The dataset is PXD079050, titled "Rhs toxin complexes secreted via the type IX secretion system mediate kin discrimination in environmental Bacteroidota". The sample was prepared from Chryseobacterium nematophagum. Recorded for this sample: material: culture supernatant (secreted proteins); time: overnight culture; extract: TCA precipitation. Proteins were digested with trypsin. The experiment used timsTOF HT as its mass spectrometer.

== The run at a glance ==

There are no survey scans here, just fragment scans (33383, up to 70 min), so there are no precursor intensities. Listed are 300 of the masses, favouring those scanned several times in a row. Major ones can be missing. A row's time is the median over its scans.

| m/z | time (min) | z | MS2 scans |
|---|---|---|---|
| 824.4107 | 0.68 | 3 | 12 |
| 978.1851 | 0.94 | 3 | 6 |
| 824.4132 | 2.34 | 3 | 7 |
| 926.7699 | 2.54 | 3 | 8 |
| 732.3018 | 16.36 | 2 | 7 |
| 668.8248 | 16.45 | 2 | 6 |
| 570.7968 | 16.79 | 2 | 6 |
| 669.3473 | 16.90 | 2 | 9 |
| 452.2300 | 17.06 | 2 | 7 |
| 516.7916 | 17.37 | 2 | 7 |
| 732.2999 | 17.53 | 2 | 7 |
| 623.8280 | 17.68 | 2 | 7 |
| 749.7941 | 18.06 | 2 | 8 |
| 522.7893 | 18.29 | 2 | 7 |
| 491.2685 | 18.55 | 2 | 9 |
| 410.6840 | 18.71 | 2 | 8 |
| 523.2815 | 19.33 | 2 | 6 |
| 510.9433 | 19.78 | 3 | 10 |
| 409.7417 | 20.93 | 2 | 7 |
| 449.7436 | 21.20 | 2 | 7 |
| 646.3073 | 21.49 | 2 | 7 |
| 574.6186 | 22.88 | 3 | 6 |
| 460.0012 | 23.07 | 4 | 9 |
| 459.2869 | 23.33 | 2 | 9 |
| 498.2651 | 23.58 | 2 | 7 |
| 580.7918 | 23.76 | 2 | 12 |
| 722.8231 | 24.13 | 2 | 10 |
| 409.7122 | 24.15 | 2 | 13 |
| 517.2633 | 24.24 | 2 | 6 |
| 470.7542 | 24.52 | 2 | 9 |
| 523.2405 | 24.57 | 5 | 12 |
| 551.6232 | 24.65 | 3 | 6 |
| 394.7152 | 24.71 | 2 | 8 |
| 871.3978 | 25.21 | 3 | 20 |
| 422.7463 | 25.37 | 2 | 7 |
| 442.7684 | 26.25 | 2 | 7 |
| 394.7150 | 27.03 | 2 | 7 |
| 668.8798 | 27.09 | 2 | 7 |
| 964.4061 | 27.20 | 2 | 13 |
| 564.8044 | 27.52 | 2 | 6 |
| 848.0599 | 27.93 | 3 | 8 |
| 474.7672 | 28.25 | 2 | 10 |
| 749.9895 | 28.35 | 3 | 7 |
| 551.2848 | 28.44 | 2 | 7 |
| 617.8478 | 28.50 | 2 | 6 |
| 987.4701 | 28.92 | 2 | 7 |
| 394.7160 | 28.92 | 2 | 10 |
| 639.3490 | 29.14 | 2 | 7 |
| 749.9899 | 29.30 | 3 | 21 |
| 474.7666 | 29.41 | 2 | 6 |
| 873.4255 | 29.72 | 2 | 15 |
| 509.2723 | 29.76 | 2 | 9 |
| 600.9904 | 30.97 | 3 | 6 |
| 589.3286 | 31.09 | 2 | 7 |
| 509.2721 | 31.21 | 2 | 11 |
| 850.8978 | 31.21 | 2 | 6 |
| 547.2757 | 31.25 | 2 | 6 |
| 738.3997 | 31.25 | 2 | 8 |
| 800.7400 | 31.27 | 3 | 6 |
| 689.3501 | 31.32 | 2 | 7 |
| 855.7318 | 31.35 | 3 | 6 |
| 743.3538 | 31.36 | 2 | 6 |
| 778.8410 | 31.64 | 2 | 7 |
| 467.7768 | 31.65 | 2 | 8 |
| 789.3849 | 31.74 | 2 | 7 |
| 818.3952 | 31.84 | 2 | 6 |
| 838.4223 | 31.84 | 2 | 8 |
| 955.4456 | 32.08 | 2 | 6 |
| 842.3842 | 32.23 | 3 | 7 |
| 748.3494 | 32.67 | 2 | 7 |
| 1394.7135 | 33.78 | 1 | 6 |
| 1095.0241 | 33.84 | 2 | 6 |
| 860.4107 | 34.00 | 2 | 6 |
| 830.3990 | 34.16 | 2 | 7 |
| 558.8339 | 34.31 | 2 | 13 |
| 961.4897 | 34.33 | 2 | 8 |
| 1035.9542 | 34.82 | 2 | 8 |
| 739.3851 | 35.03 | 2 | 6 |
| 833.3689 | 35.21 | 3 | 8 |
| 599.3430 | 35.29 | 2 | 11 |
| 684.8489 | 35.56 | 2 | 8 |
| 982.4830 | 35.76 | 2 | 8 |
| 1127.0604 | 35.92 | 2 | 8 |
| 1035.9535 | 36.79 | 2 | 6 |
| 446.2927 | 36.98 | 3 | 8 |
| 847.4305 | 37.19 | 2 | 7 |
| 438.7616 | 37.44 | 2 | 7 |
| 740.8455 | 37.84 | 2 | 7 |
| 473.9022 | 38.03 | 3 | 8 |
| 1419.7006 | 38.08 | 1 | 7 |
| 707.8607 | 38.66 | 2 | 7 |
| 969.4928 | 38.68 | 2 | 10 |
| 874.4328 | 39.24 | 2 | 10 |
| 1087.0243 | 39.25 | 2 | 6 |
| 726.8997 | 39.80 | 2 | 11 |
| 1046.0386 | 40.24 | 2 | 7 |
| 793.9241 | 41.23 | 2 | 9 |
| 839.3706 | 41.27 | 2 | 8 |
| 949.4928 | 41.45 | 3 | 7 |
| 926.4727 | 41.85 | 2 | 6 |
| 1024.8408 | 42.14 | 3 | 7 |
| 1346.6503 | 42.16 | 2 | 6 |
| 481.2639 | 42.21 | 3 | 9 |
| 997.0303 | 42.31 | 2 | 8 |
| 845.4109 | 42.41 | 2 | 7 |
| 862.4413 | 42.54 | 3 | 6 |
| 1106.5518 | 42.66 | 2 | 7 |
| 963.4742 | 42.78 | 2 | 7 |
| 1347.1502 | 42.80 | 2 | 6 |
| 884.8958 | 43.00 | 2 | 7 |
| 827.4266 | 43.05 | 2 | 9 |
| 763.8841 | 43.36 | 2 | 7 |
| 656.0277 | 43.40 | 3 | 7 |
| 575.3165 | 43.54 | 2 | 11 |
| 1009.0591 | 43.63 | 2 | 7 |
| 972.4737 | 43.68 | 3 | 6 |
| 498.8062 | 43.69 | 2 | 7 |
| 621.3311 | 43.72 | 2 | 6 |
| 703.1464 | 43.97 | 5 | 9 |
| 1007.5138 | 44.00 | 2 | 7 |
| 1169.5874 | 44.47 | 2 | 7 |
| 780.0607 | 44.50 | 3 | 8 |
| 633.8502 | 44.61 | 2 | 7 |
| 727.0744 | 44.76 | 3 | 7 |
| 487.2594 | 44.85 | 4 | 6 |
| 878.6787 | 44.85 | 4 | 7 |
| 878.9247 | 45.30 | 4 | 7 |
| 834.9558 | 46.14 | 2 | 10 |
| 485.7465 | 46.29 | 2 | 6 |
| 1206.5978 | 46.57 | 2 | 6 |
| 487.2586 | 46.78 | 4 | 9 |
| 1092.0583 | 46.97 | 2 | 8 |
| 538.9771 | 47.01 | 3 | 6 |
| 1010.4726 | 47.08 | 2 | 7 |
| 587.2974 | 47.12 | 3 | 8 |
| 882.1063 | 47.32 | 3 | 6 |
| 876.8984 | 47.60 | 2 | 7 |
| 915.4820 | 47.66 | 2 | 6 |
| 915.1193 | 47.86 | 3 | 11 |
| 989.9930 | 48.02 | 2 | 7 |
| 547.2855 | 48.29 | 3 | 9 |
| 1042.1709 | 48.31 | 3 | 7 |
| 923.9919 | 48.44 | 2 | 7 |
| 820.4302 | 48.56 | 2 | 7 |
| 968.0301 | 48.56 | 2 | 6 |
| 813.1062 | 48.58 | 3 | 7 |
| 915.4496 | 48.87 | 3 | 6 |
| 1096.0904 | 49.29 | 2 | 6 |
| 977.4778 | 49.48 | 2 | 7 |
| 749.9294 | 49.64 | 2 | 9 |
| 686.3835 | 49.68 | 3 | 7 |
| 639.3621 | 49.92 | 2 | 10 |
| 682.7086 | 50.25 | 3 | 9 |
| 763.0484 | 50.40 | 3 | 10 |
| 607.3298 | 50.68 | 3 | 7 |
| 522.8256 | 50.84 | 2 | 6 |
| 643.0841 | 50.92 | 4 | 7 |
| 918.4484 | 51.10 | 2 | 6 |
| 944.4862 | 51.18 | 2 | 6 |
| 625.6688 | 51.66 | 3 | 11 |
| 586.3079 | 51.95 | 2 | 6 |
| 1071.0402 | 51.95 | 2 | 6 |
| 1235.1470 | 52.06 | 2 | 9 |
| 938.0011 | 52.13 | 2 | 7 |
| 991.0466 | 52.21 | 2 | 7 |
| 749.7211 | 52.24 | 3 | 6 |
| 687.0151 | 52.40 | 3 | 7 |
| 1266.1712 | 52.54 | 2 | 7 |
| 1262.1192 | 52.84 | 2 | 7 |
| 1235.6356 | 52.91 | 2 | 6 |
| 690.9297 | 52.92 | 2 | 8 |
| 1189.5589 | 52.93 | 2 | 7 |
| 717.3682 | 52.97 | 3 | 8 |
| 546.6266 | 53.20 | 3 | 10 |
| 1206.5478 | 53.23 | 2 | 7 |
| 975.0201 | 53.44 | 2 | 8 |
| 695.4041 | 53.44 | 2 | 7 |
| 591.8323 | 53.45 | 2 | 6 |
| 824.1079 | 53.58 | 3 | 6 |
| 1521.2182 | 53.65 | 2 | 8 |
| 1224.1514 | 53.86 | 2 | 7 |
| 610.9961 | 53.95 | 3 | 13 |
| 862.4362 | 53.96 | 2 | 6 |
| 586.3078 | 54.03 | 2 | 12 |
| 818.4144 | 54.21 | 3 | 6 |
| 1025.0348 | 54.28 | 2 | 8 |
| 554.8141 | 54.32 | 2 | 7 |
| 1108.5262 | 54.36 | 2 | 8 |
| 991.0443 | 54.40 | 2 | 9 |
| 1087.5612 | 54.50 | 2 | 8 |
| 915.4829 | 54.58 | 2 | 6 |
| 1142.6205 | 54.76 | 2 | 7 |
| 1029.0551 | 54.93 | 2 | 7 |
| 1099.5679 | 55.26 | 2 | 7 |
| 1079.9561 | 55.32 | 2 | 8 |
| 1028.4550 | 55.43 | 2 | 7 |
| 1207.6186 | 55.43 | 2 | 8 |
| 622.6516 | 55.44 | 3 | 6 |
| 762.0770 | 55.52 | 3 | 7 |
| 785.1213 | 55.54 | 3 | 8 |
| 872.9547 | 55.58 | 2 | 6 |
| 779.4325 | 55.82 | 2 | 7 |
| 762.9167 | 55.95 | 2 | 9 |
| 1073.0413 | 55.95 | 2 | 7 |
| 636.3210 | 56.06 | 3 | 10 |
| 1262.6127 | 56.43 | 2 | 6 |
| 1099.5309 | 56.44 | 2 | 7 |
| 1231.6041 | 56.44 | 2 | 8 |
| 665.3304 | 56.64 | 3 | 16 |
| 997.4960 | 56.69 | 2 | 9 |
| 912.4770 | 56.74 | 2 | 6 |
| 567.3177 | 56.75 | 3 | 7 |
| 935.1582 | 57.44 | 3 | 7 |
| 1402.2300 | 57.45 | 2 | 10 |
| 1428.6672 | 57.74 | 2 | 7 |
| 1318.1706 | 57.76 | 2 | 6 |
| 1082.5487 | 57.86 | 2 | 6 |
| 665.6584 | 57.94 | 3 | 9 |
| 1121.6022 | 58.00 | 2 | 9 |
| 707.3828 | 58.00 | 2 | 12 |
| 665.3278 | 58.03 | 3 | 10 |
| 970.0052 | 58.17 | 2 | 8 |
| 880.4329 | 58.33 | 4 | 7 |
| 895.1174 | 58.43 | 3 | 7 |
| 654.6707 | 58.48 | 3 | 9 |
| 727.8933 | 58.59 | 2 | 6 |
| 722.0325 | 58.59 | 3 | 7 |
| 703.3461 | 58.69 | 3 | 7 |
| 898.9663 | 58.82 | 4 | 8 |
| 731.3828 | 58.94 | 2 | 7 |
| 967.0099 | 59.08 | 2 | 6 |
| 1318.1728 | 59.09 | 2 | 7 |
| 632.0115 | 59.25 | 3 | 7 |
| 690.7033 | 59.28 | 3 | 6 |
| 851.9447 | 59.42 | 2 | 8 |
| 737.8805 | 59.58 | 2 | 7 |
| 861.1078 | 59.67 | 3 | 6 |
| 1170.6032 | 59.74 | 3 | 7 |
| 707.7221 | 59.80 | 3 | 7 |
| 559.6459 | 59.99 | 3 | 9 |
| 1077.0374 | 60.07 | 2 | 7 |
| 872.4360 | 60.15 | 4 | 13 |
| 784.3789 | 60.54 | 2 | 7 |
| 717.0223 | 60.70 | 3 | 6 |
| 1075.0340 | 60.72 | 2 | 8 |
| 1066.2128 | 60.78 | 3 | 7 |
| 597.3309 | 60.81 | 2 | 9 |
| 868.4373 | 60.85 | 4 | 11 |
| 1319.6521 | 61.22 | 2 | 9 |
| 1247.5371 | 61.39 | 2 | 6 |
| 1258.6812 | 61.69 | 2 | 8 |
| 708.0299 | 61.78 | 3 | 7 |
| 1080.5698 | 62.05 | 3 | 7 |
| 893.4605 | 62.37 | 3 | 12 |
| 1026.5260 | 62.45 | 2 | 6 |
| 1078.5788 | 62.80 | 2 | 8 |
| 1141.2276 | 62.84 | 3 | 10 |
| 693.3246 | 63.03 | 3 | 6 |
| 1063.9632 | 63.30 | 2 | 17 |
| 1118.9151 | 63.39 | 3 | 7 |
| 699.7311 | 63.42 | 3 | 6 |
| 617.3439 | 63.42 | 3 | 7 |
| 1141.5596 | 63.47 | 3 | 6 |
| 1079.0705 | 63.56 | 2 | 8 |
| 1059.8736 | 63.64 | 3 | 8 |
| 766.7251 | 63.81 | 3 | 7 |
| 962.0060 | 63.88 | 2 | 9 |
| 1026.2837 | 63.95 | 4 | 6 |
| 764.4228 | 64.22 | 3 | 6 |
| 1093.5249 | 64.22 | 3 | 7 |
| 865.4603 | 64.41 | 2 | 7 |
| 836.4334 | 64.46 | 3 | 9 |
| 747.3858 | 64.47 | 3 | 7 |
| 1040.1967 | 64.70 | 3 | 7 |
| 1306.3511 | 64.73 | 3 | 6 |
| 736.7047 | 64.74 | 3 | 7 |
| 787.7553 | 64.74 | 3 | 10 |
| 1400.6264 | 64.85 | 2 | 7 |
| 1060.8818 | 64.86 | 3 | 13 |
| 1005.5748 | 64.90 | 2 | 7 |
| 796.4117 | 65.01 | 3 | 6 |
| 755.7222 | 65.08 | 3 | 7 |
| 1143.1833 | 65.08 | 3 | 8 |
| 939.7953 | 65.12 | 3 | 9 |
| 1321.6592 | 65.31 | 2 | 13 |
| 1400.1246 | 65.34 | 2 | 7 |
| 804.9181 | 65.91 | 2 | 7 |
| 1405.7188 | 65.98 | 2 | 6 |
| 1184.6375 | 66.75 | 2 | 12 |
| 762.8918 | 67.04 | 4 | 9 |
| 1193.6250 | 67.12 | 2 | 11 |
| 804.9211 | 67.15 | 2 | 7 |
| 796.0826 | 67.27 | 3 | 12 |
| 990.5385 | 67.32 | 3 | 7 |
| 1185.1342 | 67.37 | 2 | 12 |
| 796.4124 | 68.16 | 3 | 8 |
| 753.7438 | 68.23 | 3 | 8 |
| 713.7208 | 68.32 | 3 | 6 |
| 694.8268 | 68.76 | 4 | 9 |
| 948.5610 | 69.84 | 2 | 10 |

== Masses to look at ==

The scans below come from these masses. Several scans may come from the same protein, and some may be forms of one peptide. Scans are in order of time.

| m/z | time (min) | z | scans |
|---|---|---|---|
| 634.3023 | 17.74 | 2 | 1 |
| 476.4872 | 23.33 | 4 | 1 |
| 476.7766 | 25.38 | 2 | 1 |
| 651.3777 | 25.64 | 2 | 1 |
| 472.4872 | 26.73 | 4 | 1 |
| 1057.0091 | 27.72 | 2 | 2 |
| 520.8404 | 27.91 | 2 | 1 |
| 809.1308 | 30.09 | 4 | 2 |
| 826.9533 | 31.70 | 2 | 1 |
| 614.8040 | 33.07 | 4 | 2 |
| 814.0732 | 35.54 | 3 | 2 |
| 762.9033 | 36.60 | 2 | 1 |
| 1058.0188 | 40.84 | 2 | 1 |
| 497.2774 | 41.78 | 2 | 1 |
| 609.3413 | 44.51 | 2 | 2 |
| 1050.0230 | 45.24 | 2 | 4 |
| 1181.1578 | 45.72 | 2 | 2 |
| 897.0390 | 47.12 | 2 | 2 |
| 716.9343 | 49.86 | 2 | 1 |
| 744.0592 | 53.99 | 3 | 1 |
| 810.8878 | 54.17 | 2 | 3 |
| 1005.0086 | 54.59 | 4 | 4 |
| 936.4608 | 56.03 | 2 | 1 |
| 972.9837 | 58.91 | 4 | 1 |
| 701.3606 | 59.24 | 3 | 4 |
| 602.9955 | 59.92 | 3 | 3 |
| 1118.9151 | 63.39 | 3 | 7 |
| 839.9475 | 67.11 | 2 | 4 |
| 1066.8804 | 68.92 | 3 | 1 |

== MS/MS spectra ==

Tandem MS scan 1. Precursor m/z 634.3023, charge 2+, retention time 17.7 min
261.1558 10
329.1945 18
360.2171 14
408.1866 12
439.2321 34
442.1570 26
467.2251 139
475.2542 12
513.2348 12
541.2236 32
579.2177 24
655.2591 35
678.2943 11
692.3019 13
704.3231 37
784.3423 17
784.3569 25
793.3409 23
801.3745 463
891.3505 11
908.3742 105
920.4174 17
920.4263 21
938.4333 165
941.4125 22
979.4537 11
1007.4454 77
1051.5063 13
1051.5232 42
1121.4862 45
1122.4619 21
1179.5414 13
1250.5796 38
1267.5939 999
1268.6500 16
Top candidate: SEIHPNDDVNK [0.99]
Protein: Fumarate hydratase class II (fumC, A0A3M7LEN2)
Explained peaks: 261.1558 -> y2; 439.2321 -> a4; 442.1570 -> int PNDD; 467.2251 -> b4; 475.2542 -> y4; 541.2236 -> int PNDDV; 704.3231 -> y6; 784.3423 -> y7-NH3; 793.3409 -> b7; 801.3745 -> y7; 891.3505 -> b8-NH3; 908.3742 -> b8; 920.4263 -> y8-H2O; 938.4333 -> y8; 979.4537 -> a9; 1007.4454 -> b9; 1051.5232 -> y9; 1121.4862 -> b10; 1267.5939 -> prec

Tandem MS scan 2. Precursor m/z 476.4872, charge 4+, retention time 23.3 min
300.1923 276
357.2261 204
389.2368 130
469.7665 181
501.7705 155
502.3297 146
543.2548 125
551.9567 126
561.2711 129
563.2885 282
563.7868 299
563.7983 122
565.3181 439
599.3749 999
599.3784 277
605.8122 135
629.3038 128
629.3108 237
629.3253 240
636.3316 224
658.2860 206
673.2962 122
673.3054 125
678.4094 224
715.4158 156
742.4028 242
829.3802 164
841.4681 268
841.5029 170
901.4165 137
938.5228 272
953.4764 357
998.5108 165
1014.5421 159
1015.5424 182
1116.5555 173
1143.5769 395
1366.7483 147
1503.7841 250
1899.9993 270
Top candidate: GQTDKYHAPYIAHVM(ox)R [0.90]
Protein: Phosphohydrolase (D1632_10415, A0A3M7LCP6)
Explained peaks: 357.2261 -> y3-CH4SO; 469.7665 -> y8-CH4SO²⁺; 501.7705 -> y8²⁺; 565.3181 -> y5-CH4SO; 605.8122 -> y10²⁺; 629.3038 -> b11-NH3²⁺; 629.3253 -> y5; 678.4094 -> y6-CH4SO; 742.4028 -> y6; 841.4681 -> y7-CH4SO; 901.4165 -> b8; 938.5228 -> y8-CH4SO

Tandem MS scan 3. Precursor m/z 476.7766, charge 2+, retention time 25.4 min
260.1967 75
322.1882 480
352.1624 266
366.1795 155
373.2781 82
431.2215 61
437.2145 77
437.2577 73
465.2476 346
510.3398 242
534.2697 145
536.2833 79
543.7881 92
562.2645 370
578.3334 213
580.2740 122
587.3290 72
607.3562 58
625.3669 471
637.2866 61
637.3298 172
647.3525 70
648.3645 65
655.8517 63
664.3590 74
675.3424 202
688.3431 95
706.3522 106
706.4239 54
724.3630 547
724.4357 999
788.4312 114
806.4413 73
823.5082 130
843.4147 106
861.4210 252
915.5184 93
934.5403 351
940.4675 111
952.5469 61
Top candidate: EVVDHIIK [0.99]
Protein: 4-hydroxy-tetrahydrodipicolinate synthase (dapA, A0A3M7LAL7)
Explained peaks: 260.1967 -> y2; 352.1624 -> int VDH; 366.1795 -> int DHI; 373.2781 -> y3; 465.2476 -> int VDHI; 510.3398 -> y4; 562.2645 -> b5-H2O; 580.2740 -> b5; 607.3562 -> y5-H2O; 625.3669 -> y5; 675.3424 -> b6-H2O; 706.4239 -> y6-H2O; 724.4357 -> y6; 788.4312 -> b7-H2O; 806.4413 -> b7; 823.5082 -> y7; 952.5469 -> prec

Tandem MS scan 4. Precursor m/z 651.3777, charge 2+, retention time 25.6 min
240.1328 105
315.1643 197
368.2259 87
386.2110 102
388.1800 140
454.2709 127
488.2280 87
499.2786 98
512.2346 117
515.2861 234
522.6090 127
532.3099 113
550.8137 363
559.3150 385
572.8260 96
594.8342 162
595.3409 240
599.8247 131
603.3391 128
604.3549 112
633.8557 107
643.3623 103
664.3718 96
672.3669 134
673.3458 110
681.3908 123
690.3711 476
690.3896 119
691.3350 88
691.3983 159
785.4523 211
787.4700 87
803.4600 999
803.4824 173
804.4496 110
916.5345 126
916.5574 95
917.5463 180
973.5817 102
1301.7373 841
Top candidate: LASNILSAEQKK [0.99]
Protein: Glycosyltransferase (D1631_14375, A0A3M7THI6)
Explained peaks: 315.1643 -> int SNI; 386.2110 -> b4; 499.2786 -> b5; 515.2861 -> y4-NH3; 532.3099 -> y4; 559.3150 -> y10²⁺; 594.8342 -> y11²⁺; 595.3409 -> b6-NH3; 603.3391 -> y5; 672.3669 -> y6-H2O; 673.3458 -> y6-NH3; 681.3908 -> b7-H2O; 690.3711 -> y6; 785.4523 -> y7-H2O; 803.4600 -> y7; 916.5574 -> y8; 1301.7373 -> prec

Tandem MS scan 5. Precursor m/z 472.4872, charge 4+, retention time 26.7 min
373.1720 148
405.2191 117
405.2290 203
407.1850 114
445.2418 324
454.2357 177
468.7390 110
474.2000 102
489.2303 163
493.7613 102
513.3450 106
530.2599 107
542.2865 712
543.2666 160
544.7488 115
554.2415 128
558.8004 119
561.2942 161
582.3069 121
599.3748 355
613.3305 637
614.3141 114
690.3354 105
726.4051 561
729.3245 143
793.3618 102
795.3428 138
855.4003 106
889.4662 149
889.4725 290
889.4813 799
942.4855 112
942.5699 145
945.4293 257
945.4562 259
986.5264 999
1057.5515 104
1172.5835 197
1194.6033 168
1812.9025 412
Against scan 2, this peptide measures about 16.00 Da lighter. Shifted by that mass, divided by the ion's charge: scan 2's y5 to 613.3305, y6 to 726.4051, y8²⁺ to 493.7613.
Top candidate: GQTDKYHAPYIAHVMR [0.99]
Protein: Phosphohydrolase (D1632_10415, A0A3M7LCP6)
Explained peaks: 405.2290 -> y3; 407.1850 -> b7-NH3²⁺; 445.2418 -> y7²⁺; 493.7613 -> y8²⁺; 530.2599 -> b5; 542.2865 -> y4; 582.3069 -> int PYIAH; 613.3305 -> y5; 726.4051 -> y6; 889.4725 -> y7; 986.5264 -> y8; 1057.5515 -> y9; 1194.6033 -> y10; 1812.9025 -> y15-NH3

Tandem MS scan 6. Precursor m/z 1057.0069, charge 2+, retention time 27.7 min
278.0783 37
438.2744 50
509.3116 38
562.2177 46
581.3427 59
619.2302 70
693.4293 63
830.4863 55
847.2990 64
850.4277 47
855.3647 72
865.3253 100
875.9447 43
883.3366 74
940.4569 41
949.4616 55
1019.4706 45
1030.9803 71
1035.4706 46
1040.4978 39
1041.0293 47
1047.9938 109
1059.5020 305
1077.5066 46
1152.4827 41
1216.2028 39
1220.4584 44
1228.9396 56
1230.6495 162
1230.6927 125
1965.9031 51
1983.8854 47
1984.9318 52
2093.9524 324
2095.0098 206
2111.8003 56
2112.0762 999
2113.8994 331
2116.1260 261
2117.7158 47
Top candidate: SQSSNDTYPTAMHIAAYKK [0.90]
Protein: Fumarate hydratase class II (fumC, A0A3M7LEN2)
Explained peaks: 438.2744 -> y3; 509.3116 -> y4; 619.2302 -> b6; 693.4293 -> y6; 830.4863 -> y7; 865.3253 -> b8-H2O; 883.3366 -> b8; 940.4569 -> y17-H2O²⁺; 949.4616 -> y17²⁺; 1047.9938 -> prec-H2O²⁺; 1152.4827 -> b11; 1230.6495 -> y11

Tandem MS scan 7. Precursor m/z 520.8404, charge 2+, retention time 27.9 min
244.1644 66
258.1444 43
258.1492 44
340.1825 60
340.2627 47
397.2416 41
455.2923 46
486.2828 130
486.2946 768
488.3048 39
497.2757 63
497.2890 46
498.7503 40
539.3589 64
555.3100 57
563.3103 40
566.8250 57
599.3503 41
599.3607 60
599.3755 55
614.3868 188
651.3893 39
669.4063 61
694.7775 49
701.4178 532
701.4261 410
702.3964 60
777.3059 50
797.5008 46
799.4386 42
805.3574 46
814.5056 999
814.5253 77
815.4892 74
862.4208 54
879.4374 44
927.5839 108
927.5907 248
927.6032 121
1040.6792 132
Top candidate: ILLSKPLEK [0.99]
Protein: Beta-mannosidase B (D1632_13265, A0A3M7L746)
Explained peaks: 258.1444 -> y2-H2O; 340.2627 -> b3; 455.2923 -> y8-H2O²⁺; 486.2946 -> y4; 614.3868 -> y5; 701.4178 -> y6; 814.5056 -> y7; 927.5907 -> y8; 1040.6792 -> prec

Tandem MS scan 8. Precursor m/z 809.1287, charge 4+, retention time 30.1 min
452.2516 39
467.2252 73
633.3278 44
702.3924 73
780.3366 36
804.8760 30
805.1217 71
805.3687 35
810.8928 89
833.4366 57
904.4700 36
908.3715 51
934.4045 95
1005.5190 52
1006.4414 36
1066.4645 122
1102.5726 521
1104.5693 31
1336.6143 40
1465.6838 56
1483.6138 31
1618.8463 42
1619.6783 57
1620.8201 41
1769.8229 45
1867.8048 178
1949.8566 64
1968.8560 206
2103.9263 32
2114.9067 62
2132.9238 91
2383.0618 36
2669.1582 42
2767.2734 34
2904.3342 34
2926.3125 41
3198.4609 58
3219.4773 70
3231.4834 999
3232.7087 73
Against scan 1, the neutral mass is about 1965.90 Da heavier. The peaks in common include scan 1's b4 and b8. Moved by the same mass: that scan's y7 to 2767.2734 (y25 here), y8 to 2904.3342 (y26 here).
Top candidate: SEIHPNDDVNKSQSSNDTYPTAMHIAAYK [0.99]
Protein: Fumarate hydratase class II (fumC, A0A3M7LEN2)
Explained peaks: 452.2516 -> y4; 467.2252 -> b4; 633.3278 -> y11²⁺; 702.3924 -> y6; 804.8760 -> prec-NH3⁴⁺; 805.1217 -> prec-NH3⁴⁺ 13C; 805.3687 -> prec-NH3⁴⁺ 13C2; 833.4366 -> y7; 904.4700 -> y8; 908.3715 -> b8; 934.4045 -> b17²⁺; 1005.5190 -> y9; 1066.4645 -> b19²⁺; 1102.5726 -> y10; 1336.6143 -> b12; 1769.8229 -> y16; 1867.8048 -> b17; 1968.8560 -> b18; 2114.9067 -> b19-NH3; 2383.0618 -> b22-H2O; 2669.1582 -> b24; 2767.2734 -> y25; 2904.3342 -> y26

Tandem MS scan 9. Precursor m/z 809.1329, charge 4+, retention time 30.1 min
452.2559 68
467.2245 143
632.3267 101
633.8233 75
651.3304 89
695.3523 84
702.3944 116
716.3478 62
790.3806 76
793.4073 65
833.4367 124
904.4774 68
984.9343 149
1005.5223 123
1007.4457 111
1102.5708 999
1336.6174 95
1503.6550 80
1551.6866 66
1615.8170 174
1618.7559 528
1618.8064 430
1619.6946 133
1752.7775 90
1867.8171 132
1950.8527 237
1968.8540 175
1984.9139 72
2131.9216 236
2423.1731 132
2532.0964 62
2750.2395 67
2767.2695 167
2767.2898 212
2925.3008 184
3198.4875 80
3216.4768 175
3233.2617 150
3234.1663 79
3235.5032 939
Same precursor as scan 8 and at about the same time. Recurring here: scan 8's b18, y4, y6, y7, y8, y9, y10 and y25.
Top candidate: SEIHPNDDVNKSQSSNDTYPTAMHIAAYK [0.99]
Protein: Fumarate hydratase class II (fumC, A0A3M7LEN2)
Explained peaks: 452.2559 -> y4; 467.2245 -> b4; 651.3304 -> int PTAMHI; 702.3944 -> y6; 833.4367 -> y7; 904.4774 -> y8; 984.9343 -> b18²⁺; 1005.5223 -> y9; 1007.4457 -> b9; 1102.5708 -> y10; 1336.6174 -> b12; 1752.7775 -> b16; 1867.8171 -> b17; 1950.8527 -> b18-H2O; 1968.8540 -> b18; 1984.9139 -> y18; 2131.9216 -> b19; 2532.0964 -> b23; 2750.2395 -> y25-NH3; 2767.2695 -> y25

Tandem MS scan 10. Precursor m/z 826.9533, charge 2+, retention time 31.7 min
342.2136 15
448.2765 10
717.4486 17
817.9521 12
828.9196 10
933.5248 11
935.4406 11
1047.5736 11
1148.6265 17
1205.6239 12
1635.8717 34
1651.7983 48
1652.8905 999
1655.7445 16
Top candidate: KAAAYTNTDLGVLSTK [0.90]
Protein: Fumarate hydratase class II (fumC, A0A3M7LEN2)
Explained peaks: 342.2136 -> b4; 448.2765 -> y4; 717.4486 -> y7; 817.9521 -> prec-H2O²⁺; 933.5248 -> y9; 1047.5736 -> y10; 1148.6265 -> y11; 1205.6239 -> b12; 1652.8905 -> prec

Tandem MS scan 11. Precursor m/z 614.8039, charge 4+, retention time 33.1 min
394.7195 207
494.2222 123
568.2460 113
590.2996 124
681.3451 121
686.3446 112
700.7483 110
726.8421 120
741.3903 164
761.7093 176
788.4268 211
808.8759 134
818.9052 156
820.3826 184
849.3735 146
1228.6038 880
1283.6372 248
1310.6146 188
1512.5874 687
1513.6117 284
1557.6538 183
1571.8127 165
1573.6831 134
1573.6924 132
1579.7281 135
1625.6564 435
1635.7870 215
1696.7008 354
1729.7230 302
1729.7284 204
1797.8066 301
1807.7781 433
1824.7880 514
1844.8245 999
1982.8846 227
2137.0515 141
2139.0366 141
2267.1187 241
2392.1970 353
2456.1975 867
Top candidate: TAENKFEALAAHDAM(ox)VESHGALK [0.90]
Protein: Fumarate hydratase class II (fumC, A0A3M7LEN2)
Explained peaks: 726.8421 -> y14²⁺; 741.3903 -> y7; 808.8759 -> b15²⁺; 818.9052 -> y16²⁺; 820.3826 -> b7; 1228.6038 -> prec²⁺; 1283.6372 -> b12; 1310.6146 -> y12; 1844.8245 -> b17; 2137.0515 -> y20-H2O; 2267.1187 -> y21-NH3; 2456.1975 -> prec

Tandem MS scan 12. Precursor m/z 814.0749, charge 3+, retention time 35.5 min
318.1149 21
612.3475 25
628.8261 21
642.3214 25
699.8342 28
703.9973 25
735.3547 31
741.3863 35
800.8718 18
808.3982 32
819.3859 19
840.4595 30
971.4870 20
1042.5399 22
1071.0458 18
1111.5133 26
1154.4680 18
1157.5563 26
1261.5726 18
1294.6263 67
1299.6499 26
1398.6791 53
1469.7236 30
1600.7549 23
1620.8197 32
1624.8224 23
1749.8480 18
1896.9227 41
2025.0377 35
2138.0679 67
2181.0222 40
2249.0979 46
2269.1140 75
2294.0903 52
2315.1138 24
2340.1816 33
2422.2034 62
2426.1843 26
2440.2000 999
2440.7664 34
Against scan 11, the neutral mass is about 15.98 Da lighter. The peaks in common include that scan's y7. Moved by the same mass, divided by the ion's charge: that scan's b15²⁺ to 800.8718, y12 to 1294.6263.
Top candidate: TAENKFEALAAHDAMVESHGALK [0.99]
Protein: Fumarate hydratase class II (fumC, A0A3M7LEN2)
Explained peaks: 318.1149 -> int DAM; 612.3475 -> y6; 642.3214 -> b12²⁺; 699.8342 -> b13²⁺; 735.3547 -> b14²⁺; 741.3863 -> y7; 800.8718 -> b15²⁺; 808.3982 -> prec-NH3³⁺; 840.4595 -> y8; 971.4870 -> y9; 1042.5399 -> y10; 1157.5563 -> y11; 1294.6263 -> y12; 1398.6791 -> b13; 1469.7236 -> b14; 1600.7549 -> b15; 1620.8197 -> y16; 1749.8480 -> y17; 1896.9227 -> y18; 2025.0377 -> y19; 2181.0222 -> b21; 2294.0903 -> b22; 2440.2000 -> prec

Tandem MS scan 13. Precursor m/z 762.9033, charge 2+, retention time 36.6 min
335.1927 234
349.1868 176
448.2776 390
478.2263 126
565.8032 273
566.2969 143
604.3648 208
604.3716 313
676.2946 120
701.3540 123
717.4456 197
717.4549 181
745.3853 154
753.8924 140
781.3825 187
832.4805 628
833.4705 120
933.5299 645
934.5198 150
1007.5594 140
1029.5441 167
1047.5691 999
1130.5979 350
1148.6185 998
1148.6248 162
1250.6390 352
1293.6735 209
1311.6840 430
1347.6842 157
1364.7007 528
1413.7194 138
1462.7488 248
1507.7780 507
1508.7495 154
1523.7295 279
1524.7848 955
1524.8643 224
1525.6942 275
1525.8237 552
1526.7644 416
Relative to scan 10, this peptide measures about 128.10 Da lighter. The peaks in common include scan 10's y4, y7, y9, y10 and y11.
Top candidate: AAAYTNTDLGVLSTK [0.99]
Protein: Fumarate hydratase class II (fumC, A0A3M7LEN2)
Explained peaks: 335.1927 -> y3; 448.2776 -> y4; 478.2263 -> b5; 565.8032 -> y11-H2O²⁺; 566.2969 -> y11-NH3²⁺; 604.3648 -> y6; 676.2946 -> b7-NH3; 717.4549 -> y7; 753.8924 -> prec-H2O²⁺; 832.4805 -> y8; 933.5299 -> y9; 1047.5691 -> y10; 1130.5979 -> y11-H2O; 1148.6185 -> y11; 1293.6735 -> y12-H2O; 1311.6840 -> y12; 1364.7007 -> y13-H2O; 1524.7848 -> prec

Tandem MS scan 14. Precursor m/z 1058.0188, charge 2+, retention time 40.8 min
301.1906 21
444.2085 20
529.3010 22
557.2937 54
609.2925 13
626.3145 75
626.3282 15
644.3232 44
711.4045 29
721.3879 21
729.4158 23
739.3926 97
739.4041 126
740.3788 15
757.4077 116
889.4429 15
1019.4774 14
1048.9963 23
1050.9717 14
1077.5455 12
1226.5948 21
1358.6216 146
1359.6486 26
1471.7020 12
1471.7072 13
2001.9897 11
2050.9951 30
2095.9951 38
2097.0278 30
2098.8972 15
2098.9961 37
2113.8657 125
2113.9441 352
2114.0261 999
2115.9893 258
Top candidate: SGIGEISIPENEPGSSIM(ox)PGK [0.90]
Protein: Fumarate hydratase class II (fumC, A0A3M7LEN2)
Explained peaks: 444.2085 -> b5; 529.3010 -> a6; 557.2937 -> b6; 626.3145 -> b7-H2O; 644.3232 -> b7; 729.4158 -> a8; 739.4041 -> b8-H2O; 757.4077 -> b8; 889.4429 -> y9; 1226.5948 -> b12; 1358.6216 -> y13; 1471.7072 -> y14

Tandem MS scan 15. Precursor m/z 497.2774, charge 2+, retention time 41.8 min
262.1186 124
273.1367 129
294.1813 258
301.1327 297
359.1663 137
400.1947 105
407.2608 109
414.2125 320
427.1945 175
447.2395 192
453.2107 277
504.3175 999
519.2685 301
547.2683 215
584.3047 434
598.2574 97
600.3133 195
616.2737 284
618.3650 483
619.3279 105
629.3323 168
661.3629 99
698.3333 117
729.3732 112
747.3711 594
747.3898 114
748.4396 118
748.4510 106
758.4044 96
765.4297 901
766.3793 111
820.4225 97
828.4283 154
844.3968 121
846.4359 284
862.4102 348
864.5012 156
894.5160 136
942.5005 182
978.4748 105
Top candidate: EVFNPIFK [0.99]
Protein: Uncharacterized protein (D1632_10240, A0A3M7LB22)
Explained peaks: 294.1813 -> y2; 407.2608 -> y3; 504.3175 -> y4; 618.3650 -> y5; 765.4297 -> y6; 864.5012 -> y7

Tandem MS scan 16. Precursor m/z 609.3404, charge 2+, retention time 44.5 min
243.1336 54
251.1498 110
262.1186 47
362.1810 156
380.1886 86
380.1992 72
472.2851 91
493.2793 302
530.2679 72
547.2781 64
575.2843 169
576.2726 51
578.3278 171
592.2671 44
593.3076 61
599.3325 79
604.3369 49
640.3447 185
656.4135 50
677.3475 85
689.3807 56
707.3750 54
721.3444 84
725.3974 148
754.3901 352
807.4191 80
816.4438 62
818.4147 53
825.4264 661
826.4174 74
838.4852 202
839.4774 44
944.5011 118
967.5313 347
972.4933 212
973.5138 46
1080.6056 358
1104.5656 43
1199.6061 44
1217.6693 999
Top candidate: HIELFNAFVK [0.99]
Protein: Uncharacterized protein (D1632_10240, A0A3M7LB22)
Explained peaks: 243.1336 -> int IE; 251.1498 -> b2; 262.1186 -> int FN; 362.1810 -> b3-H2O; 380.1886 -> b3; 493.2793 -> b4; 578.3278 -> y5; 640.3447 -> b5; 725.3974 -> y6; 754.3901 -> b6; 807.4191 -> b7-H2O; 825.4264 -> b7; 838.4852 -> y7; 944.5011 -> a8; 967.5313 -> y8; 972.4933 -> b8; 1080.6056 -> y9; 1217.6693 -> prec

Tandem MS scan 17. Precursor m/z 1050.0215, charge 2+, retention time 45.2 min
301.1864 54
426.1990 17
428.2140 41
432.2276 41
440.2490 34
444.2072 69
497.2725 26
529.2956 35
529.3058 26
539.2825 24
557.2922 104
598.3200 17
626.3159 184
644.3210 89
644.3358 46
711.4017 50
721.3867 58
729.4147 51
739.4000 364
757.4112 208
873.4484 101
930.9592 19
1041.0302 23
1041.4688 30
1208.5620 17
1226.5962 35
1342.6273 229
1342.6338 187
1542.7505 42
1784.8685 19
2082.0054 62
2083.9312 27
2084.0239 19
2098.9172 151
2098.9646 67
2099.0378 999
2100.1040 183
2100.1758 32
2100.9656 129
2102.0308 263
Relative to scan 14, this peptide measures about 15.99 Da lighter. Recurring here: scan 14's b5, b6, b7, b8 and b12. Shifted by that mass: scan 14's y9 to 873.4484, y13 to 1342.6338.
Top candidate: SGIGEISIPENEPGSSIMPGK [0.90]
Protein: Fumarate hydratase class II (fumC, A0A3M7LEN2)
Explained peaks: 301.1864 -> y3; 426.1990 -> b5-H2O; 432.2276 -> y4; 444.2072 -> b5; 529.2956 -> a6; 539.2825 -> b6-H2O; 557.2922 -> b6; 626.3159 -> b7-H2O; 644.3210 -> b7; 729.4147 -> a8; 739.4000 -> b8-H2O; 757.4112 -> b8; 873.4484 -> y9; 1208.5620 -> b12-H2O; 1226.5962 -> b12; 1342.6338 -> y13; 1542.7505 -> y15; 1784.8685 -> y17; 2099.0378 -> prec

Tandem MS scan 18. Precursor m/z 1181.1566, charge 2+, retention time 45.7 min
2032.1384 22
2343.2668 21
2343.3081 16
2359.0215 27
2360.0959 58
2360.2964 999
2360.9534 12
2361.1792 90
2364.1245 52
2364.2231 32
Top candidate: NTLPHLSELALGGTAVGTGLNTPK [0.60]; or other [0.40]
Protein: Fumarate hydratase class II (fumC, A0A3M7LEN2) (or a close relative), if the peptide is right
Explained peaks: none made

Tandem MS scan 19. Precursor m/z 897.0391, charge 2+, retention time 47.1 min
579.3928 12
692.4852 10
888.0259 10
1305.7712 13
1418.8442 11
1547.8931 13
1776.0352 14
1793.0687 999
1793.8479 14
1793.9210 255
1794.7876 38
Top candidate: RLPLVLGIGGNNTLEVK [0.90]
Protein: 4-hydroxy-tetrahydrodipicolinate synthase (dapA, A0A3M7LAL7)
Explained peaks: 579.3928 -> b5; 692.4852 -> b6; 888.0259 -> prec-H2O²⁺; 1305.7712 -> b13; 1418.8442 -> b14; 1547.8931 -> b15; 1793.0687 -> prec

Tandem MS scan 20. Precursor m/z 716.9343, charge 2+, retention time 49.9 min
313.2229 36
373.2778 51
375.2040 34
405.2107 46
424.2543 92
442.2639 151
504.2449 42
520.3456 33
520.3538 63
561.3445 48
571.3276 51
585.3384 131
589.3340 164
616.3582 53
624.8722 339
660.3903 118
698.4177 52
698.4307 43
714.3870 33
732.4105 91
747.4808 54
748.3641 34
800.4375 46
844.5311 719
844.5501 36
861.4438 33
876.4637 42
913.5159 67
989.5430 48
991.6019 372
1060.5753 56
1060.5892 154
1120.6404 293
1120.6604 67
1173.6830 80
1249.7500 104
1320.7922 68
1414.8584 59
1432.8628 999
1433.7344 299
Top candidate: LAKEFPNLFLIK [0.99]
Protein: 4-hydroxy-tetrahydrodipicolinate synthase (dapA, A0A3M7LAL7)
Explained peaks: 313.2229 -> b3; 373.2778 -> y3; 375.2040 -> int NLF; 405.2107 -> int KEF; 424.2543 -> b4-H2O; 442.2639 -> b4; 520.3456 -> y4; 561.3445 -> a5; 571.3276 -> b5-H2O; 585.3384 -> int PNLFL; 589.3340 -> b5; 616.3582 -> y10-NH3²⁺; 624.8722 -> y10²⁺; 660.3903 -> y11²⁺; 747.4808 -> y6; 800.4375 -> b7; 844.5311 -> y7; 913.5159 -> b8; 991.6019 -> y8; 1060.5892 -> b9; 1120.6404 -> y9; 1173.6830 -> b10; 1432.8628 -> prec

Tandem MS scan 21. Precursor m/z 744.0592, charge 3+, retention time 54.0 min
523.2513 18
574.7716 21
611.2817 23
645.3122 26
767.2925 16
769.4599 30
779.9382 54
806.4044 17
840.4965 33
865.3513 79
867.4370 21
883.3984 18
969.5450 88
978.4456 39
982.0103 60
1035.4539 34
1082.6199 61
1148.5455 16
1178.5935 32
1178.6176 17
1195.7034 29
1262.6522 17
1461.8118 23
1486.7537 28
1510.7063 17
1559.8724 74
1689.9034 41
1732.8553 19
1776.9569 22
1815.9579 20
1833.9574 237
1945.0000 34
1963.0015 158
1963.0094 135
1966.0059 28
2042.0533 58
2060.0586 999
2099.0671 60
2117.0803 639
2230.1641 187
Top candidate: IGPEGSMPHEIIEAFAYLKK [0.99]
Protein: Fumarate hydratase class II (fumC, A0A3M7LEN2)
Explained peaks: 523.2513 -> b6-H2O; 574.7716 -> b11²⁺; 769.4599 -> y6; 779.9382 -> y13²⁺; 840.4965 -> y7; 969.5450 -> y8; 982.0103 -> y17²⁺; 1035.4539 -> b10; 1082.6199 -> y9; 1148.5455 -> b11; 1195.7034 -> y10; 1461.8118 -> y12; 1689.9034 -> y14; 1776.9569 -> y15; 1815.9579 -> y16-H2O; 1833.9574 -> y16; 1945.0000 -> y17-H2O; 1963.0015 -> y17; 2042.0533 -> y18-H2O; 2060.0586 -> y18; 2099.0671 -> y19-H2O; 2117.0803 -> y19; 2230.1641 -> prec

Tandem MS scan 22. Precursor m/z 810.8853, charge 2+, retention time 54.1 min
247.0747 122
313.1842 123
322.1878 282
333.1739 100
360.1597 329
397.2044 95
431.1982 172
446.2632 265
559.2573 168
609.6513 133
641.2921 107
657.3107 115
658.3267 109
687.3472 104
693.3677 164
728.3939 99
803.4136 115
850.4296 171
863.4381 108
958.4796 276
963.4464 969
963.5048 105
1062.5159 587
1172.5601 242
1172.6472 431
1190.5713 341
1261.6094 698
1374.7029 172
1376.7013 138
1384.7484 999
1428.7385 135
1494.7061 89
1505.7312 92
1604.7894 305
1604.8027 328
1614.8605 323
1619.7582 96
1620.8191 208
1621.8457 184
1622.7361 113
Top candidate: DMIAQVC(cam)DEILEGK [0.99]
Protein: Fumarate hydratase class II (fumC, A0A3M7LEN2)
Explained peaks: 247.0747 -> b2; 333.1739 -> y3; 360.1597 -> b3; 431.1982 -> b4; 446.2632 -> y4; 559.2573 -> b5; 641.2921 -> b6-NH3; 658.3267 -> b6; 803.4136 -> y7; 963.4464 -> y8; 1062.5159 -> y9; 1172.5601 -> y10-H2O; 1190.5713 -> y10; 1261.6094 -> y11; 1374.7029 -> y12; 1505.7312 -> y13

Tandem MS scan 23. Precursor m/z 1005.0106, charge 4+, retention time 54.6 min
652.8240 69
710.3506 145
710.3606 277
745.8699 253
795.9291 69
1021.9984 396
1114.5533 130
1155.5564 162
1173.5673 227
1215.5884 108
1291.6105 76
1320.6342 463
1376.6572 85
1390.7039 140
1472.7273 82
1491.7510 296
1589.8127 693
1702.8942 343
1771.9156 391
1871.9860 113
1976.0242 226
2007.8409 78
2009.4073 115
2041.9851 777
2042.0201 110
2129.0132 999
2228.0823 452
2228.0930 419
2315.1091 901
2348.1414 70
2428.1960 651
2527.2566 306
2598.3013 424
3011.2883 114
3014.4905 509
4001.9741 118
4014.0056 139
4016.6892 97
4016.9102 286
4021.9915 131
Top candidate: KQIEETDLSEFVAVLSVSPYYNKPNQEGLYQHYK [0.90]
Protein: 4-hydroxy-tetrahydrodipicolinate synthase (dapA, A0A3M7LAL7)
Explained peaks: 710.3506 -> b12²⁺; 745.8699 -> b13²⁺; 1114.5533 -> y18²⁺; 1155.5564 -> b10-H2O; 1173.5673 -> b10; 1320.6342 -> b11; 1376.6572 -> y11; 1472.7273 -> b13-H2O; 1589.8127 -> b14; 1702.8942 -> b15; 1771.9156 -> b16-H2O; 1871.9860 -> b17-NH3; 1976.0242 -> b18; 2041.9851 -> y16; 2129.0132 -> y17; 2228.0823 -> y18; 2315.1091 -> y19; 2428.1960 -> y20; 2527.2566 -> y21; 2598.3013 -> y22

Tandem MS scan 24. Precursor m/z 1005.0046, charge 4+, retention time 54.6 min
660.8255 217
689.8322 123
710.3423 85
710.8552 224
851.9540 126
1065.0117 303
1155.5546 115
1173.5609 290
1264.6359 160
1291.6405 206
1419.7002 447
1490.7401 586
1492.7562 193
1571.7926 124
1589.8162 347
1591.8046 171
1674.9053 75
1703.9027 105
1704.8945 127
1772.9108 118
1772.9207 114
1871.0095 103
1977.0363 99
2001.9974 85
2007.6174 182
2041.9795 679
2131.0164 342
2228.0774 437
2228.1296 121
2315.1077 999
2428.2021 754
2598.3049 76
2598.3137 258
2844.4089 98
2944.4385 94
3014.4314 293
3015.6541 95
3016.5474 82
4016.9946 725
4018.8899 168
The same precursor as scan 23 and at about the same time. Recurring here: that scan's b10, b14, y16, y18, y19, y20 and y22.
Top candidate: KQIEETDLSEFVAVLSVSPYYNKPNQEGLYQHYK [0.90]
Protein: 4-hydroxy-tetrahydrodipicolinate synthase (dapA, A0A3M7LAL7)
Explained peaks: 660.8255 -> b11²⁺; 851.9540 -> b15²⁺; 1065.0117 -> y17²⁺; 1155.5546 -> b10-H2O; 1173.5609 -> b10; 1419.7002 -> b12; 1490.7401 -> b13; 1571.7926 -> b14-H2O; 1589.8162 -> b14; 1772.9108 -> b16-NH3; 2041.9795 -> y16; 2228.0774 -> y18; 2315.1077 -> y19; 2428.2021 -> y20; 2598.3049 -> y22; 2844.4089 -> y24; 4016.9946 -> prec

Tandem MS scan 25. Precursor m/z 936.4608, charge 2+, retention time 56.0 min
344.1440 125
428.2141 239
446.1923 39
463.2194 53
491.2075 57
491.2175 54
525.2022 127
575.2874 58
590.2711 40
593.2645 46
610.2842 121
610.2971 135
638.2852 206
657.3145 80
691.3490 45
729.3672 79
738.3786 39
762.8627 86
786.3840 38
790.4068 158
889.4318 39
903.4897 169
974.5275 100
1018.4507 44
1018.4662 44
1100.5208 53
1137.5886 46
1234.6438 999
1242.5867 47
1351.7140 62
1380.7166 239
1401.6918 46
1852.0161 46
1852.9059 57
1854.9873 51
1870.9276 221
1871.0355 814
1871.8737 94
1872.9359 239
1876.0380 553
Top candidate: LDDFFPYALNDVTVSR [0.90]
Protein: NAD kinase (nadK, A0A3M7LF97)
Explained peaks: 344.1440 -> b3; 463.2194 -> a4; 491.2175 -> b4; 525.2022 -> int DDFF; 610.2842 -> a5; 638.2852 -> b5; 790.4068 -> y7; 903.4897 -> y8; 974.5275 -> y9; 1137.5886 -> y10; 1234.6438 -> y11

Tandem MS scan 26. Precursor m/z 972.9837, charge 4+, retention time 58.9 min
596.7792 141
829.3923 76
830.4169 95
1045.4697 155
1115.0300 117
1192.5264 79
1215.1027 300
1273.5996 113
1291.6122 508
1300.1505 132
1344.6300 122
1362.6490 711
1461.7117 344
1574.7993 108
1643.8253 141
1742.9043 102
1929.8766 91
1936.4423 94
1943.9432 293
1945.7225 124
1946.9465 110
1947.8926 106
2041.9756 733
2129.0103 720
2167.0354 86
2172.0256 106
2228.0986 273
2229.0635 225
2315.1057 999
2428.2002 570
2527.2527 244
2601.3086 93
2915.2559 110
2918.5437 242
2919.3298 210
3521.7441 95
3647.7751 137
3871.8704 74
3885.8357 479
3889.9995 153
Compared with scan 24, the neutral mass is about 128.08 Da lighter. Recurring here: scan 24's y16, y18, y19 and y20. Shifted by that mass: that scan's b10 to 1045.4697 (b9 here), b12 to 1291.6122 (b11 here), b13 to 1362.6490 (b12 here), b14 to 1461.7117 (b13 here).
Top candidate: QIEETDLSEFVAVLSVSPYYNKPNQEGLYQHYK [0.90]
Protein: 4-hydroxy-tetrahydrodipicolinate synthase (dapA, A0A3M7LAL7)
Explained peaks: 829.3923 -> b7; 1045.4697 -> b9; 1192.5264 -> b10; 1273.5996 -> b11-H2O; 1291.6122 -> b11; 1344.6300 -> b12-H2O; 1362.6490 -> b12; 1461.7117 -> b13; 1574.7993 -> b14; 1643.8253 -> b15-H2O; 1742.9043 -> b16-H2O; 2041.9756 -> y16; 2129.0103 -> y17; 2228.0986 -> y18; 2315.1057 -> y19; 2428.2002 -> y20; 2527.2527 -> y21; 3647.7751 -> y31

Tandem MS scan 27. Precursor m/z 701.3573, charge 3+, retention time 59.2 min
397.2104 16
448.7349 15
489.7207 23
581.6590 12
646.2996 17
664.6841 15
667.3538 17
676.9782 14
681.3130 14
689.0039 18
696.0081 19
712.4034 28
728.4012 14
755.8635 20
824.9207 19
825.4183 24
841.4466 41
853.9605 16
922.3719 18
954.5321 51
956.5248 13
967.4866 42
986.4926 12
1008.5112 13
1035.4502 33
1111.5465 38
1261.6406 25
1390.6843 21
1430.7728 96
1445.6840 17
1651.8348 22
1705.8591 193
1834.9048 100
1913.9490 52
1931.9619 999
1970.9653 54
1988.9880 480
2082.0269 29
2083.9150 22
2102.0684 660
Relative to scan 21, the neutral mass is about 128.11 Da lighter. The peaks in common include that scan's b10. Moved by the same mass: scan 21's y7 to 712.4034 (y6 here), y8 to 841.4466 (y7 here), y9 to 954.5321 (y8 here), y16 to 1705.8591 (y15 here), y17 to 1834.9048 (y16 here).
Top candidate: IGPEGSMPHEIIEAFAYLK [0.99]
Protein: Fumarate hydratase class II (fumC, A0A3M7LEN2)
Explained peaks: 397.2104 -> b4; 667.3538 -> y11²⁺; 712.4034 -> y6; 824.9207 -> y14²⁺; 825.4183 -> y14²⁺ 13C; 841.4466 -> y7; 954.5321 -> y8; 986.4926 -> y18-NH3²⁺; 1035.4502 -> b10; 1261.6406 -> b12; 1390.6843 -> b13; 1430.7728 -> y12; 1705.8591 -> y15; 1834.9048 -> y16; 1913.9490 -> y17-H2O; 1931.9619 -> y17; 1970.9653 -> y18-H2O; 1988.9880 -> y18; 2102.0684 -> prec

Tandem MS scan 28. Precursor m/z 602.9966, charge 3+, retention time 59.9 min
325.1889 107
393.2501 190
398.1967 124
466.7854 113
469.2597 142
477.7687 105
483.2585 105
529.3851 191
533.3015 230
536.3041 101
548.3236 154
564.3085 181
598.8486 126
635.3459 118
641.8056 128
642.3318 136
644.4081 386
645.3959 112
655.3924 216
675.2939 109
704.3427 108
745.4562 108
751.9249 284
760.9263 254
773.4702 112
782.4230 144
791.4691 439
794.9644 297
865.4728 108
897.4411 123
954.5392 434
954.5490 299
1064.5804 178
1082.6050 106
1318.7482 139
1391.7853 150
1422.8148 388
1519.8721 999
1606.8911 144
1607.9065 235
Top candidate: EASPNILQYFDILRK [0.99]
Protein: 4-hydroxy-tetrahydrodipicolinate synthase (dapA, A0A3M7LAL7)
Explained peaks: 325.1889 -> int PNI; 469.2597 -> y7-NH3²⁺; 477.7687 -> y7²⁺; 529.3851 -> y4; 536.3041 -> y13³⁺; 644.4081 -> y5; 751.9249 -> y12-NH3²⁺; 773.4702 -> y6-H2O; 791.4691 -> y6; 954.5392 -> y7; 1064.5804 -> y8-H2O; 1082.6050 -> y8; 1422.8148 -> y11; 1519.8721 -> y12; 1606.8911 -> y13; 1607.9065 -> y13 13C

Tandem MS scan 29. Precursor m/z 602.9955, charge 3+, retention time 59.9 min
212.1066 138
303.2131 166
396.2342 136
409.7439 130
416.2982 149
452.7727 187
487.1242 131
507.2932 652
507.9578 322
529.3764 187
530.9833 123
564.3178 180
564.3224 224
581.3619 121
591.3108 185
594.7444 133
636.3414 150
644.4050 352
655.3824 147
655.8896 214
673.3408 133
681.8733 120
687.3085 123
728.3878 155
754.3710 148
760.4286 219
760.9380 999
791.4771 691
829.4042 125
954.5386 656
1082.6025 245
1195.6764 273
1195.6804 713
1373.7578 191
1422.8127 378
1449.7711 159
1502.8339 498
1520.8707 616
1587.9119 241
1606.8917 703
Same precursor as scan 28 and at about the same time. Shared peaks include that scan's y4, y5, y6, y7, y8, y11 and y13.
Top candidate: EASPNILQYFDILRK [0.99]
Protein: 4-hydroxy-tetrahydrodipicolinate synthase (dapA, A0A3M7LAL7)
Explained peaks: 303.2131 -> y2; 416.2982 -> y3; 507.2932 -> y12³⁺; 529.3764 -> y4; 644.4050 -> y5; 760.4286 -> y12²⁺; 791.4771 -> y6; 954.5386 -> y7; 1082.6025 -> y8; 1195.6804 -> y9; 1422.8127 -> y11; 1502.8339 -> y12-NH3; 1606.8917 -> y13

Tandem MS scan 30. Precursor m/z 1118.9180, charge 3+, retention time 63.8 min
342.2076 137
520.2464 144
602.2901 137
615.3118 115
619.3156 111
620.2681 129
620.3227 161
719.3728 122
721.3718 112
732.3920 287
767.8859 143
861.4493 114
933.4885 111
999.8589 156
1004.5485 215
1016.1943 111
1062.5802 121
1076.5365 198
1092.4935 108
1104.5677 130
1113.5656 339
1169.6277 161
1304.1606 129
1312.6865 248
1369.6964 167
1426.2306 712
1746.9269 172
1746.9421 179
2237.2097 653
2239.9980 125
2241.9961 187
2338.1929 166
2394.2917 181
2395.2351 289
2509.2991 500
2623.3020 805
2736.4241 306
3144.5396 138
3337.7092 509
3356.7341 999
Top candidate: LVEYNIDNGTNYLVVLGTTAEAATLSAEEKR [0.90]
Protein: 4-hydroxy-tetrahydrodipicolinate synthase (dapA, A0A3M7LAL7)
Explained peaks: 342.2076 -> b3; 520.2464 -> int EYNI; 602.2901 -> b5-NH3; 615.3118 -> y5-NH3; 619.3156 -> b5; 719.3728 -> y6; 732.3920 -> b6; 767.8859 -> y15²⁺; 933.4885 -> y8; 1004.5485 -> y9; 1746.9269 -> y17; 2394.2917 -> y23; 2623.3020 -> y25; 2736.4241 -> y26

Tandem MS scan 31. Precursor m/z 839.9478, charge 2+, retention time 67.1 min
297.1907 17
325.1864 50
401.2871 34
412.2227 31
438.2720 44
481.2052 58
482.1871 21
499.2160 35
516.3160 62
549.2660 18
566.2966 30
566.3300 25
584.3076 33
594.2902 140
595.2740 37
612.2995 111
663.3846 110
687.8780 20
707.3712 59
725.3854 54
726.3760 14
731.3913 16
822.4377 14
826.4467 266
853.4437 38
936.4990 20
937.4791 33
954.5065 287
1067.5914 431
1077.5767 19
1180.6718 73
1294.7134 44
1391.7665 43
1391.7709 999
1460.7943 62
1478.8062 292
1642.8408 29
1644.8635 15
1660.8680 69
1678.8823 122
Relative to scan 29, this peptide measures about 128.08 Da lighter. Shifted by that mass: that scan's y4 to 401.2871 (y3 here), y5 to 516.3160 (y4 here), y6 to 663.3846 (y5 here), y7 to 826.4467 (y6 here), y8 to 954.5065 (y7 here).
Top candidate: EASPNILQYFDILR [0.99]
Protein: 4-hydroxy-tetrahydrodipicolinate synthase (dapA, A0A3M7LAL7)
Explained peaks: 325.1864 -> int PNI; 401.2871 -> y3; 412.2227 -> int SPNI; 438.2720 -> int PNIL; 481.2052 -> b5-H2O; 482.1871 -> b5-NH3; 499.2160 -> b5; 516.3160 -> y4; 566.3300 -> int PNILQ; 584.3076 -> a6; 594.2902 -> b6-H2O; 595.2740 -> b6-NH3; 612.2995 -> b6; 663.3846 -> y5; 687.8780 -> y11-NH3²⁺; 707.3712 -> b7-H2O; 725.3854 -> b7; 731.3913 -> y12-NH3²⁺; 826.4467 -> y6; 853.4437 -> b8; 936.4990 -> y7-H2O; 937.4791 -> y7-NH3; 954.5065 -> y7; 1067.5914 -> y8; 1180.6718 -> y9; 1294.7134 -> y10; 1391.7665 -> y11; 1460.7943 -> y12-H2O; 1478.8062 -> y12; 1678.8823 -> prec

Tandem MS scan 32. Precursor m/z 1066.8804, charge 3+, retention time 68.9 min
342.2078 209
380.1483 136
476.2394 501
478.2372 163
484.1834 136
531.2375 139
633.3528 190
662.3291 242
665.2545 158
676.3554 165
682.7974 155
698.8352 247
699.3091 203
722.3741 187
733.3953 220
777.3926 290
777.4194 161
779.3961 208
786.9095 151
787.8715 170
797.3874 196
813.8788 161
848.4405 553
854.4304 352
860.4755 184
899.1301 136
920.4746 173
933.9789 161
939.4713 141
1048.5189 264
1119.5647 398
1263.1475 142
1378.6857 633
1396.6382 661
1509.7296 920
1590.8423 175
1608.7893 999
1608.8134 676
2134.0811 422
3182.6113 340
Against scan 30, the neutral mass is about 156.11 Da lighter. Shared peaks include that scan's b3. Shifted by that mass: scan 30's y8 to 777.3926 (y7 here), y9 to 848.4405 (y8 here), y17 to 1590.8423 (y16 here).
Top candidate: LVEYNIDNGTNYLVVLGTTAEAATLSAEEK [0.90]
Protein: 4-hydroxy-tetrahydrodipicolinate synthase (dapA, A0A3M7LAL7)
Explained peaks: 342.2078 -> b3; 476.2394 -> y4; 676.3554 -> y6; 777.3926 -> y7; 786.9095 -> y16-H2O²⁺; 848.4405 -> y8; 1048.5189 -> y10; 1119.5647 -> y11; 1378.6857 -> y14; 1396.6382 -> b12; 1509.7296 -> b13; 1590.8423 -> y16; 1608.7893 -> b14; 2134.0811 -> b20-NH3

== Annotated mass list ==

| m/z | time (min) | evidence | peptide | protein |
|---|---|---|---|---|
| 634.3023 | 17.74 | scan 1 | SEIHPNDDVNK | fumC |
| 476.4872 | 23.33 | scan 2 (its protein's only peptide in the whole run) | GQTDKYHAPYIAHVM(ox)R | Phosphohydrolase (A0A3M7LCP6) (rests on one peptide) |
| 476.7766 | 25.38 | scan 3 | EVVDHIIK | dapA |
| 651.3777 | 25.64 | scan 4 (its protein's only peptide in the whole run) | LASNILSAEQKK | Glycosyltransferase (A0A3M7THI6) (rests on one peptide) |
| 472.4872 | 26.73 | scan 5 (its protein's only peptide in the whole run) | GQTDKYHAPYIAHVMR | Phosphohydrolase (A0A3M7LCP6) (rests on one peptide) |
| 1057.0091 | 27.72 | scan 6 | SQSSNDTYPTAMHIAAYKK | fumC |
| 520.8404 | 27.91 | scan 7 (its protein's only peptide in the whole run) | ILLSKPLEK | Beta-mannosidase B (A0A3M7L746) (rests on one peptide) |
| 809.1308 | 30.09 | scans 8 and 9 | SEIHPNDDVNKSQSSNDTYPTAMHIAAYK | fumC |
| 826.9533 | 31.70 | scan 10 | KAAAYTNTDLGVLSTK | fumC |
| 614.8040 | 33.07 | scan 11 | TAENKFEALAAHDAM(ox)VESHGALK | fumC |
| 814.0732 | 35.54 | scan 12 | TAENKFEALAAHDAMVESHGALK | fumC |
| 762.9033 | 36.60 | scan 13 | AAAYTNTDLGVLSTK | fumC |
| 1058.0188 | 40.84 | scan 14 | SGIGEISIPENEPGSSIM(ox)PGK | fumC |
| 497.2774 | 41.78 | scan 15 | EVFNPIFK | Uncharacterized protein (A0A3M7LB22) |
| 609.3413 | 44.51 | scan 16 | HIELFNAFVK | Uncharacterized protein (A0A3M7LB22) |
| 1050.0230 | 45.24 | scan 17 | SGIGEISIPENEPGSSIMPGK | fumC |
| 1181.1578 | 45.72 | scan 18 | NTLPHLSELALGGTAVGTGLNTPK (uncertain) | fumC (or a close relative), if the peptide is right |
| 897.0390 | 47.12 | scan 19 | RLPLVLGIGGNNTLEVK | dapA |
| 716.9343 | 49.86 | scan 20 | LAKEFPNLFLIK | dapA |
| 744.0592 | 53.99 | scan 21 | IGPEGSMPHEIIEAFAYLKK | fumC |
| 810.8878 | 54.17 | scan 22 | DMIAQVC(cam)DEILEGK | fumC |
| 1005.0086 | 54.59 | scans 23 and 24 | KQIEETDLSEFVAVLSVSPYYNKPNQEGLYQHYK | dapA |
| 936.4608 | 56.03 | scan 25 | LDDFFPYALNDVTVSR | nadK |
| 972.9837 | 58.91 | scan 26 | QIEETDLSEFVAVLSVSPYYNKPNQEGLYQHYK | dapA |
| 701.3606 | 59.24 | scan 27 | IGPEGSMPHEIIEAFAYLK | fumC |
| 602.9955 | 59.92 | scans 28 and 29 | EASPNILQYFDILRK | dapA |
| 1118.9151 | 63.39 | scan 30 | LVEYNIDNGTNYLVVLGTTAEAATLSAEEKR | dapA |
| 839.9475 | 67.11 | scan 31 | EASPNILQYFDILR | dapA |
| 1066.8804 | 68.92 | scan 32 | LVEYNIDNGTNYLVVLGTTAEAATLSAEEK | dapA |

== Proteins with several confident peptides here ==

- Scans 1, 6, 8, 9, 10, 11, 12, 13, 14, 17, 21, 22 and 27: 10 peptides of Fumarate hydratase class II (fumC, A0A3M7LEN2). These scans cover residues 34-68, 71-84, 126-155, 260-282 and 304-324 of its 464 residues. Scan 18 may belong here too.
- Scans 3, 19, 20, 23, 24, 26, 28, 29, 30, 31 and 32: 9 peptides of 4-hydroxy-tetrahydrodipicolinate synthase (dapA, A0A3M7LAL7). These scans cover residues 29-67, 72-122 and 152-178 of its 290 residues.
- Scans 15 and 16: 2 peptides of Uncharacterized protein (D1632_10240, A0A3M7LB22). These scans cover residues 164-171 and 510-519 of its 596 residues.